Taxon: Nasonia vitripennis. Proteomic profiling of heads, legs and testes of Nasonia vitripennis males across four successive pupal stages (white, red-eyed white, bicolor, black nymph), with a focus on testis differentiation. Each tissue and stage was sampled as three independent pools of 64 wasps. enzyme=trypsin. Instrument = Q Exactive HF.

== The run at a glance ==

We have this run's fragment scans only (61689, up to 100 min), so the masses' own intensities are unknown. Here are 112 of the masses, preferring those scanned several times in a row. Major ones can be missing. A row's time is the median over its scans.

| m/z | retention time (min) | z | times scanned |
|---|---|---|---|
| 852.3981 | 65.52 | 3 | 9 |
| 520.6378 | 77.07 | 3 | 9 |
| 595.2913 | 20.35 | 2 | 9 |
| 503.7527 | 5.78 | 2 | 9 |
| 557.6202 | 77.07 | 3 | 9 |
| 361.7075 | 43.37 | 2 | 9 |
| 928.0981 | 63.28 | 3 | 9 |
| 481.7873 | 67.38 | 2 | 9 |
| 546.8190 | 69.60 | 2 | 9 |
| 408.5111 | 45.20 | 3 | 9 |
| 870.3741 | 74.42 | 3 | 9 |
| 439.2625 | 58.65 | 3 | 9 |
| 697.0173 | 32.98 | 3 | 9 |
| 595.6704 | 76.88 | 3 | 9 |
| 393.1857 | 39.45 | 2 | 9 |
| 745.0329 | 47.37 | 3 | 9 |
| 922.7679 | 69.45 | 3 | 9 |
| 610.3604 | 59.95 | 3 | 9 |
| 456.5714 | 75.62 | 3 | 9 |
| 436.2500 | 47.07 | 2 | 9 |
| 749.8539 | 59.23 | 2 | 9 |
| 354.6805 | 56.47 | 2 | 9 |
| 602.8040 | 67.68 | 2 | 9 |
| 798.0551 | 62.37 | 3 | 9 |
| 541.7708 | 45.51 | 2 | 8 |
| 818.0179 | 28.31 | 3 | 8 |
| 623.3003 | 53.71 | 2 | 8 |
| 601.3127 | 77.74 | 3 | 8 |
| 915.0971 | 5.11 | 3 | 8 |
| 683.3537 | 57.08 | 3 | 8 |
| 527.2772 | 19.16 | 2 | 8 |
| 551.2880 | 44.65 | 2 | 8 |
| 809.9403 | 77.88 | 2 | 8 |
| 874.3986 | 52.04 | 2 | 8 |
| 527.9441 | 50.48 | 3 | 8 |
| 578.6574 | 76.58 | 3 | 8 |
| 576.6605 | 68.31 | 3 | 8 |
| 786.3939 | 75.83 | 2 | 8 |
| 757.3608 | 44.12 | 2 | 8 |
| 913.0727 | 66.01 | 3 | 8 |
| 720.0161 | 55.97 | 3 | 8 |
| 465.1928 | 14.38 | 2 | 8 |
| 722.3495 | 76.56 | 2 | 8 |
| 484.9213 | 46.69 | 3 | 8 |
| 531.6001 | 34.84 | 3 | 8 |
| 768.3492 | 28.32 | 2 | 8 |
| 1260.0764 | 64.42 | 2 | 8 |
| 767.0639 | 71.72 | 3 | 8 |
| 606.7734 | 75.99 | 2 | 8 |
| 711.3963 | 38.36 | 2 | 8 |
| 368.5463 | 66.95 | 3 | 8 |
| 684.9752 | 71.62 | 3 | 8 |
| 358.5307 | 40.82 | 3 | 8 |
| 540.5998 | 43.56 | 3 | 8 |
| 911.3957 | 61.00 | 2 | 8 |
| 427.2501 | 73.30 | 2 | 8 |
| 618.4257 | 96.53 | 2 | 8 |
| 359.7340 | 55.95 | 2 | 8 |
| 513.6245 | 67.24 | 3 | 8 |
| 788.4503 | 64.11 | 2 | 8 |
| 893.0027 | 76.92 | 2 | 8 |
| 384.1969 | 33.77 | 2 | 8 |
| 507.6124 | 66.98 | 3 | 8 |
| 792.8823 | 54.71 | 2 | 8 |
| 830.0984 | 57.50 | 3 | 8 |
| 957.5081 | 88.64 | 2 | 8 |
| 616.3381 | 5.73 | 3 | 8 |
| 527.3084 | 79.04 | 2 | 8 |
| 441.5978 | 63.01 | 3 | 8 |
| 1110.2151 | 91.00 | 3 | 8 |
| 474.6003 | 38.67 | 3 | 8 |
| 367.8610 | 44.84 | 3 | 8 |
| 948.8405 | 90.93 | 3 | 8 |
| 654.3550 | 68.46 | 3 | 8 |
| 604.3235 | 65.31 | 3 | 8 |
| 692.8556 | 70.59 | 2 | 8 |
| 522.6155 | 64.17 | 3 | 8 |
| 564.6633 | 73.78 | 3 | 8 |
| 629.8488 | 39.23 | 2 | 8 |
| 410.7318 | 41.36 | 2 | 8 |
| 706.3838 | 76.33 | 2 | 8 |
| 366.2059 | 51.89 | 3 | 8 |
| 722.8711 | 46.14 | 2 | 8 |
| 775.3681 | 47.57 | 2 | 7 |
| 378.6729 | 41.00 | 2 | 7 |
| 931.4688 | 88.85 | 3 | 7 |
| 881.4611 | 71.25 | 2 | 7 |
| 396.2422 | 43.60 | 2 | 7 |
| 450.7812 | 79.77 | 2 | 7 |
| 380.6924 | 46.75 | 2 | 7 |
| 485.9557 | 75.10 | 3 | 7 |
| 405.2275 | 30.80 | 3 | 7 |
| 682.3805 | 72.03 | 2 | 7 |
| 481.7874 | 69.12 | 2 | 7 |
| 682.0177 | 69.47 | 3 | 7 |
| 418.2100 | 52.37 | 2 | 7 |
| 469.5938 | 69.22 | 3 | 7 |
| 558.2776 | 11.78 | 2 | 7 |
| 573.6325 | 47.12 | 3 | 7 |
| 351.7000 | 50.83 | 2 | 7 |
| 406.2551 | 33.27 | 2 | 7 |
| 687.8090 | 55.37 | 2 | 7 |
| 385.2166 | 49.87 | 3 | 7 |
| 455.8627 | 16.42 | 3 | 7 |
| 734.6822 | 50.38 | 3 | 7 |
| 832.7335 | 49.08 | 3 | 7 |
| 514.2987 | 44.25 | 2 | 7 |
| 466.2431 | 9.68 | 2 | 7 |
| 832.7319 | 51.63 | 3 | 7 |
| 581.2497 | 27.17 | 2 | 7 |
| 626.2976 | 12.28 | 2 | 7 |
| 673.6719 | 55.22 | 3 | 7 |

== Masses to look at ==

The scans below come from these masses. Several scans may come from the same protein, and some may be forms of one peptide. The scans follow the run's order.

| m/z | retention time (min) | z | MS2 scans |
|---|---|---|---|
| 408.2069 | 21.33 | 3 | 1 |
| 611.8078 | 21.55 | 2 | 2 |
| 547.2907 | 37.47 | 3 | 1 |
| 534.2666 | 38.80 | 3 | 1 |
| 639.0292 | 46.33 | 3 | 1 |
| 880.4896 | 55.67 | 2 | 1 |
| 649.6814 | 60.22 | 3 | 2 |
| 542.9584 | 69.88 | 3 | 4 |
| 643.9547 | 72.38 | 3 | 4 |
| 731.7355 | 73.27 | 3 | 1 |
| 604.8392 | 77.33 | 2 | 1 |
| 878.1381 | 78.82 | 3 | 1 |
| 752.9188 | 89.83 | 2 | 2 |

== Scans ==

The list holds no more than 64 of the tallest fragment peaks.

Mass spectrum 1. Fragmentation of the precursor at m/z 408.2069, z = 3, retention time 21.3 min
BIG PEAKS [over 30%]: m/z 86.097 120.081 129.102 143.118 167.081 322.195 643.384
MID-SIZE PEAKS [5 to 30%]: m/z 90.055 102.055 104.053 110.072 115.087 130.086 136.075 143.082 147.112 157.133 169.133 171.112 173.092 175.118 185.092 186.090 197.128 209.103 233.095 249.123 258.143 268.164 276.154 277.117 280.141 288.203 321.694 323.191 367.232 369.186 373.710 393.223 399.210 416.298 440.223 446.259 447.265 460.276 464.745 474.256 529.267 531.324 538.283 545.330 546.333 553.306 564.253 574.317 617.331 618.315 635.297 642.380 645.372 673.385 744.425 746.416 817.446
Likeliest peptide: FEEATNDLRK
Probability correct: 99%
Assignments: imm L/I 86.097, imm E 102.055, imm F 120.081, y1-H2O 129.102, y1-NH3 130.086, y1 147.112, a2 249.123, b2 277.117, y5++ 323.191, y6++ 373.710, y3 416.298, y8-H2O++ 464.745, y9-H2O++ 529.267, y4 531.324, y9++ 538.283, y5 645.372, y6 746.416, y7 817.446
Probable co-eluting peptide: VAPVAVEK/2 at m/z 406.75, with b2 171.112, b3 268.164, y2 276.154, b4 367.232, y4 446.259, y5 545.330, y6 642.380

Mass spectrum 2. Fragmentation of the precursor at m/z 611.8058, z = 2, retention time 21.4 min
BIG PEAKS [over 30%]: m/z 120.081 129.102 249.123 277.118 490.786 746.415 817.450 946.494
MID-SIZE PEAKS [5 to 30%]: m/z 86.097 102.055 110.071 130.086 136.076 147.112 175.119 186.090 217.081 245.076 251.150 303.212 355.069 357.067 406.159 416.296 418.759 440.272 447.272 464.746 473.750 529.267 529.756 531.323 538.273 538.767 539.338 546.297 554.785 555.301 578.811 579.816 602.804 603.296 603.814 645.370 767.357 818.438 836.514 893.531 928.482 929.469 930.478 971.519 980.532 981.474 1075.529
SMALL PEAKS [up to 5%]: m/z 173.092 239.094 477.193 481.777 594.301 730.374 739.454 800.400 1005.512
Same neutral mass as scan 1, at another charge and at about the same time. Shared peaks include scan 1's b2, y1, y3, y4, y5, y6, y7 and y9++.
Likeliest peptide: FEEATNDLRK
Probability correct: 99%
Assignments: imm L/I 86.097, imm E 102.055, imm F 120.081, y1-H2O 129.102, y1-NH3 130.086, y1 147.112, int. AT 173.092, a2 249.123, b2 277.118, y2 303.212, b3 406.159, y3 416.296, y8-H2O++ 464.746, y8++ 473.750, b4 477.193, y9-H2O++ 529.267, y4 531.323, y9++ 538.273, precursor-H2O++ 602.804, precursor-NH3++ 603.296, y5 645.370, y6 746.415, y7 817.450, y8-H2O 928.482, y8-NH3 929.469, y8-NH3 M+1 930.478, y8 946.494, y9 1075.529

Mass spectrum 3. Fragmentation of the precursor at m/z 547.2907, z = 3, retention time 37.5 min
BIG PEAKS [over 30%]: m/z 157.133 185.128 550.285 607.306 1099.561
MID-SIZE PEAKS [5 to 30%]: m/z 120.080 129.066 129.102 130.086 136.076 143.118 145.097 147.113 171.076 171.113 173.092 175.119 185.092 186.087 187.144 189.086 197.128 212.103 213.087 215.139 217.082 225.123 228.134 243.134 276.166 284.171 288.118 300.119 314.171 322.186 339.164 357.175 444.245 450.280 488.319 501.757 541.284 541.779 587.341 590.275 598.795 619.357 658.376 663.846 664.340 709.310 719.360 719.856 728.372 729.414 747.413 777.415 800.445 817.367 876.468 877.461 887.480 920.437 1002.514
Likeliest peptide: ALELNPDSAAAHKFR
Probability correct: 99%
Assignments: imm F 120.080, a2 157.133, y1 175.119, int. PD-CO 185.092, b2 185.128, int. NP 212.103, int. PD 213.087, int. LE-CO 215.139, int. LE-H2O 225.123, int. LN 228.134, int. LE 243.134, int. PDS 300.119, b3 314.171, y2 322.186, int. ELN-H2O 339.164, int. ELN 357.175, y8++ 444.245, y3 450.280, y9++ 501.757, precursor-H2O+++ 541.284, y10++ 550.285, y4 587.341, y11-NH3++ 598.795, y11++ 607.306, y5 658.376, y12++ 663.846, y13-H2O++ 719.360, y13-NH3++ 719.856, y13++ 728.372, y6 729.414, y7 800.445, y8 887.480, y9 1002.514, y10 1099.561

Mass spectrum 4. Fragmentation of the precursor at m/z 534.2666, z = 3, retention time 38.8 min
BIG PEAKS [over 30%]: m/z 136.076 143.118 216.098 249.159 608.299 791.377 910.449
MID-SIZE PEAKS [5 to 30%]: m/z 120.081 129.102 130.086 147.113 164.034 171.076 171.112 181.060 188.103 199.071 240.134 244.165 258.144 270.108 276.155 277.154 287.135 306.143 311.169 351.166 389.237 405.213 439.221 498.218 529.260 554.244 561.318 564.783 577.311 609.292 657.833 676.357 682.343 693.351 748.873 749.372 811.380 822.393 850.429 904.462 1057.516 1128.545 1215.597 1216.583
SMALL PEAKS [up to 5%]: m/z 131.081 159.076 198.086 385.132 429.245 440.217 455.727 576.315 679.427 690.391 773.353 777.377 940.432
Likeliest peptide: SQAVSAFVEKDYEK
Probability correct: 99%
Assignments: imm F 120.081, y1-H2O 129.102, y1-NH3 130.086, int. SA-CO 131.081, imm Y 136.076, int. AV-CO 143.118, y1 147.113, int. SA 159.076, int. AV 171.112, a2 188.103, b2-H2O 198.086, b2-NH3 199.071, b2 216.098, y2-H2O 258.144, b3-NH3 270.108, y2 276.155, b3 287.135, int. SAF 306.143, int. VSAF 405.213, y3 439.221, y7++ 455.727, y8++ 529.260, y4 554.244, y9++ 564.783, y10++ 608.299, y11++ 657.833, y5 682.343, y12++ 693.351, y13-NH3++ 748.873, y13-NH3++ M+1 749.372, y6 811.380, y7 910.449, y8 1057.516, y9 1128.545, y10 1215.597

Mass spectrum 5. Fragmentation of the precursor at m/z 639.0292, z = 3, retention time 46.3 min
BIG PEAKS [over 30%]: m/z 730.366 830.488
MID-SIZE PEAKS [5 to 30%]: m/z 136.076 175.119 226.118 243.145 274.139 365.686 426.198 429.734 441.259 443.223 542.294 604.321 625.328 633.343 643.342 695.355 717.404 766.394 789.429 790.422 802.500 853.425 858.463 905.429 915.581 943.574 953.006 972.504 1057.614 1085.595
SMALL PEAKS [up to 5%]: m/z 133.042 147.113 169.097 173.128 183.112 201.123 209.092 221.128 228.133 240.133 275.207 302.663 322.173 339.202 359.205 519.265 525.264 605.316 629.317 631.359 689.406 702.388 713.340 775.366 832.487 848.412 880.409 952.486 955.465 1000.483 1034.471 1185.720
Likeliest peptide: RGQVYLLLNKPNAC[Carbamidomethyl]IR
Probability correct: 99%
Assignments: imm C(cam) 133.042, imm Y 136.076, y1 175.119, int. QV 228.133, int. NK 243.145, b5++ 302.663, b6++ 359.205, y6++ 365.686, y7++ 429.734, b4 441.259, y4 519.265, b5 604.321, a6 689.406, y6-NH3 713.340, b6 717.404, y6 730.366, b7 830.488, y7 858.463, a8 915.581, b8 943.574, y8-NH3 955.465, y8 972.504, b9 1057.614, y9 1085.595, b10 1185.720

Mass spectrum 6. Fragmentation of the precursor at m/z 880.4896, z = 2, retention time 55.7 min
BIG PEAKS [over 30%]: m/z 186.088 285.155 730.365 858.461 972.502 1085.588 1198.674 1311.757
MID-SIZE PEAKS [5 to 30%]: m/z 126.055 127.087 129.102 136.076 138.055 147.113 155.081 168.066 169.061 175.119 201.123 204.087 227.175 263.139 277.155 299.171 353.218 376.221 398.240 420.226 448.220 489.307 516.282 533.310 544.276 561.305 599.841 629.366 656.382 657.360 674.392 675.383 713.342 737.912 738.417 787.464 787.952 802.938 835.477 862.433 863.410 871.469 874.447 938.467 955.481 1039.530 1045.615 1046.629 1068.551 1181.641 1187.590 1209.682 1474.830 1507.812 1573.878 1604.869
Likeliest peptide: GQVYLLLNKPNAC[Carbamidomethyl]IR at M+1
Probability correct: 99%
Assignments: imm Y 136.076, b2-NH3 169.061, y1 175.119, b2 186.088, int. LL 227.175, int. VY 263.139, int. YL 277.155, b3 285.155, int. VYL 376.221, a4 420.226, b4 448.220, int. VYLL 489.307, a5 533.310, b5-NH3 544.276, b5 561.305, y10++ 599.841, b12++ 656.382, b6-NH3 657.360, b6 674.392, y6-NH3 713.342, y6 730.365, y12++ 737.912, y12++ M+1 738.417, b7 787.464, y7 858.461, precursor-NH3++ 871.469, y8-NH3 955.481, y8 972.502, y9-NH3 1068.551, y9 1085.588, y10-NH3 1181.641, y10 1198.674, b12 1311.757, y12 1474.830, y13 1573.878

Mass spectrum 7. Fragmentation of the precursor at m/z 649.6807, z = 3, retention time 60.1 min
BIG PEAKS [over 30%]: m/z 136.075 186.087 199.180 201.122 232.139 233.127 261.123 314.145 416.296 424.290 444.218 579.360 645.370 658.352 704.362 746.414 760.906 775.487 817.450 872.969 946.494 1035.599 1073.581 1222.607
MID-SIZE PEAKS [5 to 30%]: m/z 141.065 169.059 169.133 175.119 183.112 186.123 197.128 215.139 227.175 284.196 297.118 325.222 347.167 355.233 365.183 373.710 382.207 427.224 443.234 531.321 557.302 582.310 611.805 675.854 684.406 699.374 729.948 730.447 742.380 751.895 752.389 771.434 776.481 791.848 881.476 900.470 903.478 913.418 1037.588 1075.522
Against scan 1, this peptide measures about 724.42 Da heavier. Shared peaks include that scan's y3, y4, y5, y6, y6++ and y7.
Likeliest peptide: ANQLLGKFEEATNDLRK
Probability correct: 99%
Assignments: b2-NH3 169.059, b2 186.087, int. LLG 284.196, b3-NH3 297.118, b3 314.145, int. QLL 355.233, y6++ 373.710, y3 416.296, b4 427.224, y4 531.321, y10++ 611.805, y5 645.370, y11++ 675.854, y12++ 704.362, y6 746.414, y13-H2O++ 751.895, y13-NH3++ 752.389, y13++ 760.906, y7 817.450, y15-NH3++ 872.969, y15++ 881.476, y8 946.494, y10 1222.607

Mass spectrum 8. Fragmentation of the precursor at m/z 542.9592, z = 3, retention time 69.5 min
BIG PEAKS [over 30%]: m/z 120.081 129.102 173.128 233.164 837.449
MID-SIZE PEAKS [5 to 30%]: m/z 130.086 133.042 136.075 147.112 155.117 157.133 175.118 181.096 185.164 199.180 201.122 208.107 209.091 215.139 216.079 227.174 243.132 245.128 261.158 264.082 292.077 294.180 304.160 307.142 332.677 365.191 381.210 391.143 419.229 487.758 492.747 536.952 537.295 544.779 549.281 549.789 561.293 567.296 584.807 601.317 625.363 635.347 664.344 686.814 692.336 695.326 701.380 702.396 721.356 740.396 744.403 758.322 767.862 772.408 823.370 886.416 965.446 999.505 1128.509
Likeliest peptide: QPSIINHPDLAFFK
Probability correct: 99%
Assignments: imm F 120.081, y1-H2O 129.102, y1-NH3 130.086, y1 147.112, b2-H2O 208.107, b2-NH3 209.091, y2 294.180, int. INH 365.191, y7++ 419.229, y8++ 487.758, b9-H2O++ 492.747, precursor-H2O+++ 536.952, y9++ 544.779, b11-H2O++ 584.807, y10++ 601.317, y5 625.363, b6-H2O 635.347, y12++ 701.380, y6 740.396, b7-H2O 772.408, y7 837.449

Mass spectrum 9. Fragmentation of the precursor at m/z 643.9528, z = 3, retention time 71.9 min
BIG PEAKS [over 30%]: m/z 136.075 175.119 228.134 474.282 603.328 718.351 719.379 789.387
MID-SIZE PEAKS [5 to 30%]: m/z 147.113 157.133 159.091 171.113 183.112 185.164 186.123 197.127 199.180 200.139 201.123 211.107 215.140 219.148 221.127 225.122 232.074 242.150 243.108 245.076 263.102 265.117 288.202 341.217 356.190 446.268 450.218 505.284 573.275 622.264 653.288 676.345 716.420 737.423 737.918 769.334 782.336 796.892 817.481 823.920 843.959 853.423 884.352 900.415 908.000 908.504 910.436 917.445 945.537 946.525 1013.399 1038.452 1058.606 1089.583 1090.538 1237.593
Likeliest peptide: AC[Carbamidomethyl]KFDFDEQADEWLR
Probability correct: 99%
Assignments: imm W 159.091, y1 175.119, b2 232.074, y2 288.202, y7-H2O++ 450.218, y3 474.282, y4 603.328, b5 622.264, y5 718.351, b6 769.334, y6 789.387, b7 884.352, y7-NH3 900.415, y7 917.445, b8 1013.399

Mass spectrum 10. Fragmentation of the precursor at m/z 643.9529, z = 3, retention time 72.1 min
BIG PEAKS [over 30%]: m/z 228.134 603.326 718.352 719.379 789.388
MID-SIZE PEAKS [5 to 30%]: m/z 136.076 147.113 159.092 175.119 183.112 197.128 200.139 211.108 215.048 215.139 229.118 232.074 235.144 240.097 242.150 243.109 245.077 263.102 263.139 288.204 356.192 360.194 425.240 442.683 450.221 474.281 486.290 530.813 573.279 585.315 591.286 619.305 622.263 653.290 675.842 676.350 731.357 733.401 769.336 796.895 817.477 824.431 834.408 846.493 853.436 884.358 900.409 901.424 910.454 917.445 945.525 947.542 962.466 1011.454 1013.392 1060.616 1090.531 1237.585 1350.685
Same precursor as scan 9 and at about the same time. Shared peaks include that scan's b8, y1, y2, y3, y4, y5, y6 and y7.
Likeliest peptide: AC[Carbamidomethyl]KFDFDEQADEWLR
Probability correct: 99%
Assignments: imm W 159.092, y1 175.119, b2 232.074, y2 288.204, b7++ 442.683, y7-H2O++ 450.221, y3 474.281, y4-H2O 585.315, y4 603.326, b5 622.263, y5 718.352, b6 769.336, y6 789.388, b7 884.358, y7 917.445, b8 1013.392

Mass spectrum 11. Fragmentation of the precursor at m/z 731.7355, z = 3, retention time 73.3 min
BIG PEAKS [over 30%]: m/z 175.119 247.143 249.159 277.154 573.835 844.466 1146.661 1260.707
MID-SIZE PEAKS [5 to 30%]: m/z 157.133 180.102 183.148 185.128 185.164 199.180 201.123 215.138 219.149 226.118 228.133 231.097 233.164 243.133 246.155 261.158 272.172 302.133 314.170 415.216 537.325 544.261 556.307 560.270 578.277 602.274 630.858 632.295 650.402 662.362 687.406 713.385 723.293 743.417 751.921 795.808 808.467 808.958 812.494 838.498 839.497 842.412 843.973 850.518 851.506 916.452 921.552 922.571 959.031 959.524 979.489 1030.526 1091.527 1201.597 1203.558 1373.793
Likeliest peptide: LYTEAIELNPQASLLYAKR
Probability correct: 99%
Assignments: int. AI-CO 157.133, y1 175.119, int. AI 185.128, int. SL 201.123, int. IE-CO 215.138, int. PQ 226.118, int. LN 228.133, int. TE 231.097, int. IE 243.133, a2 249.159, b2 277.154, int. TEA 302.133, int. EAI 314.170, int. TEAI 415.216, b5-H2O 560.270, y10++ 573.835, b5 578.277, y11++ 630.858, y5 650.402, y12++ 687.406, y13-NH3++ 743.417, y13++ 751.921, y14++ 808.467, y15++ 843.973, y7 850.518, y8 921.552, y17++ 959.031, b9-NH3 1030.526, y10 1146.661, y11 1260.707, y12 1373.793

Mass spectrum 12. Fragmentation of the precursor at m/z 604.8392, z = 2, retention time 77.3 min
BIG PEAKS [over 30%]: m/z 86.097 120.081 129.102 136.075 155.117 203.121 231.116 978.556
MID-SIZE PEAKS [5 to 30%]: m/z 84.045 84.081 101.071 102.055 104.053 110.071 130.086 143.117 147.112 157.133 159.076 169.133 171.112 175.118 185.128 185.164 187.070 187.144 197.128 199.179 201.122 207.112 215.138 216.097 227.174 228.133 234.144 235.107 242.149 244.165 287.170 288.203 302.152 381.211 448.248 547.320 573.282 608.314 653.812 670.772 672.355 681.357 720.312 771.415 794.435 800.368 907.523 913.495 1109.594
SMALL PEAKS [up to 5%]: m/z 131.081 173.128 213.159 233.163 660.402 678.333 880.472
Likeliest peptide: VMALINSVFSK
Probability correct: 99%
Assignments: imm K-NH3 84.081, imm L/I 86.097, imm M 104.053, imm F 120.081, y1-H2O 129.102, y1-NH3 130.086, y1 147.112, int. AL-CO 157.133, int. AL 185.128, int. LI-CO 199.179, a2 203.121, int. FS-CO 207.112, int. LI 227.174, int. IN 228.133, b2 231.116, y2 234.144, int. FS 235.107, b3 302.152, y3 381.211, y6 681.357, y7 794.435, y8 907.523, y9 978.556, y10 1109.594
Probable co-eluting peptide: SAGVVAGQEVAAVVAEEPK/3 at m/z 604.32, with b2 159.076, b3 216.097, y2 244.165, y5 573.282, y6 672.355, y9 913.495

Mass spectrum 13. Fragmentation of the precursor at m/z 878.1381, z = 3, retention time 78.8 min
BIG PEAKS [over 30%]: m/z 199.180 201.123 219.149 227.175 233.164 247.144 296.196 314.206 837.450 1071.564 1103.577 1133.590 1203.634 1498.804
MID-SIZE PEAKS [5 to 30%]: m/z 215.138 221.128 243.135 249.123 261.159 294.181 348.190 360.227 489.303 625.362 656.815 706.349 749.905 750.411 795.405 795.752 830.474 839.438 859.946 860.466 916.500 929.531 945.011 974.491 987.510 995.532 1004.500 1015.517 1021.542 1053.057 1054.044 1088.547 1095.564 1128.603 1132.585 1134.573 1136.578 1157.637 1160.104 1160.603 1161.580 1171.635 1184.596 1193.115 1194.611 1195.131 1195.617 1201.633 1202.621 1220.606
Likeliest peptide: VFIELC[Carbamidomethyl]NKQPSIINHPDLAFFK at M+2
Probability correct: 95%
Assignments: a2 219.149, y3++ 221.128, b2 247.144, y2 294.181, int. SII-H2O 296.196, int. SII 314.206, b3 360.227, y5 625.362, y13++ 749.905, y13++ M+1 750.411, y7 837.450, y18++ 1071.564, y9 1088.547, b19++ 1095.564, b9 1132.585, b9 M+1 1133.590, b20-H2O++ 1160.104, b20-NH3++ 1160.603, y10-NH3 1184.596, y10 1201.633, y13 1498.804

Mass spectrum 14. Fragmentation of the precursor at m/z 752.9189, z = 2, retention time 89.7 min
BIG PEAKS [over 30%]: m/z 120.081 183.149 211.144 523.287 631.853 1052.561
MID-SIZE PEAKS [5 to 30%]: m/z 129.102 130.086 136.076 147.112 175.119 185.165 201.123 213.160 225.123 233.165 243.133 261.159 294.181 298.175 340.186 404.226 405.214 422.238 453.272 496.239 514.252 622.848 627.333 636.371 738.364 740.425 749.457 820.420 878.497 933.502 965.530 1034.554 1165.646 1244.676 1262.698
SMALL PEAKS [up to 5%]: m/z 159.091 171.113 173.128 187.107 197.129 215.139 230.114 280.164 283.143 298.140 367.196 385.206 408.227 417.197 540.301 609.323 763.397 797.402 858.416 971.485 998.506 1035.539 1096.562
Likeliest peptide: [Acetyl]-SLPISSELLTQFK
Probability correct: 99%
Assignments: imm F 120.081, y1-H2O 129.102, y1-NH3 130.086, y1 147.112, int. IS-CO 173.128, int. LP-CO 183.149, int. IS 201.123, int. LP 211.144, a2 215.139, b2-H2O 225.123, int. TQ 230.114, b2 243.133, int. PIS-H2O 280.164, y2 294.181, int. PIS 298.175, b3 340.186, int. PISS 385.206, y3-H2O 404.226, y3-NH3 405.214, int. ISSE 417.197, y3 422.238, b4 453.272, int. PISSE 514.252, y4 523.287, b5 540.301, b6-H2O 609.323, y11-H2O++ 622.848, b6 627.333, y11++ 631.853, y5 636.371, b7-H2O 738.364, y6 749.457, y7 878.497, y8 965.530, y9-H2O 1034.554, y9-NH3 1035.539, y9 1052.561, y10 1165.646, y11-H2O 1244.676, y11 1262.698

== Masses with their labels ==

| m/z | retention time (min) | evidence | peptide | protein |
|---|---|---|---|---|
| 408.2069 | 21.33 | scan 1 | FEEATNDLRK | STI1 domain-containing protein (A0A7M7HAW2) |
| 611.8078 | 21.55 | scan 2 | FEEATNDLRK | STI1 domain-containing protein (A0A7M7HAW2) |
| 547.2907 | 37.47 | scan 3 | ALELNPDSAAAHKFR | STI1 domain-containing protein (A0A7M7HAW2) |
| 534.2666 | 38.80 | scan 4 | SQAVSAFVEKDYEK | STI1 domain-containing protein (A0A7M7HAW2) |
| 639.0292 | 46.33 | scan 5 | RGQVYLLLNKPNAC[Carbamidomethyl]IR | STI1 domain-containing protein (A0A7M7HAW2) |
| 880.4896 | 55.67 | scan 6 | GQVYLLLNKPNAC[Carbamidomethyl]IR at M+1 | STI1 domain-containing protein (A0A7M7HAW2) |
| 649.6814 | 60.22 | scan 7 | ANQLLGKFEEATNDLRK | STI1 domain-containing protein (A0A7M7HAW2) |
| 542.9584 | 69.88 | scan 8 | QPSIINHPDLAFFK | STI1 domain-containing protein (A0A7M7HAW2) |
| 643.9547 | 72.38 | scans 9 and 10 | AC[Carbamidomethyl]KFDFDEQADEWLR | STI1 domain-containing protein (A0A7M7HAW2) |
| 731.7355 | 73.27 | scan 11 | LYTEAIELNPQASLLYAKR | STI1 domain-containing protein (A0A7M7HAW2) |
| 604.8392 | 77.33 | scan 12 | VMALINSVFSK | STI1 domain-containing protein (A0A7M7HAW2) |
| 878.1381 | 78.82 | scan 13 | VFIELC[Carbamidomethyl]NKQPSIINHPDLAFFK at M+2 | STI1 domain-containing protein (A0A7M7HAW2) |
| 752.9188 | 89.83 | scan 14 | [Acetyl]-SLPISSELLTQFK | STI1 domain-containing protein (A0A7M7HAW2) |

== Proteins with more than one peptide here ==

- Scans 1, 2, 3, 4, 5, 6, 7, 8, 9, 10, 11, 12, 13 and 14: 12 peptides of STI1 domain-containing protein (100680118, A0A7M7HAW2). These scans cover residues 9-43, 128-141, 145-178, 183-197, 200-231 and 345-355 of its 361 residues.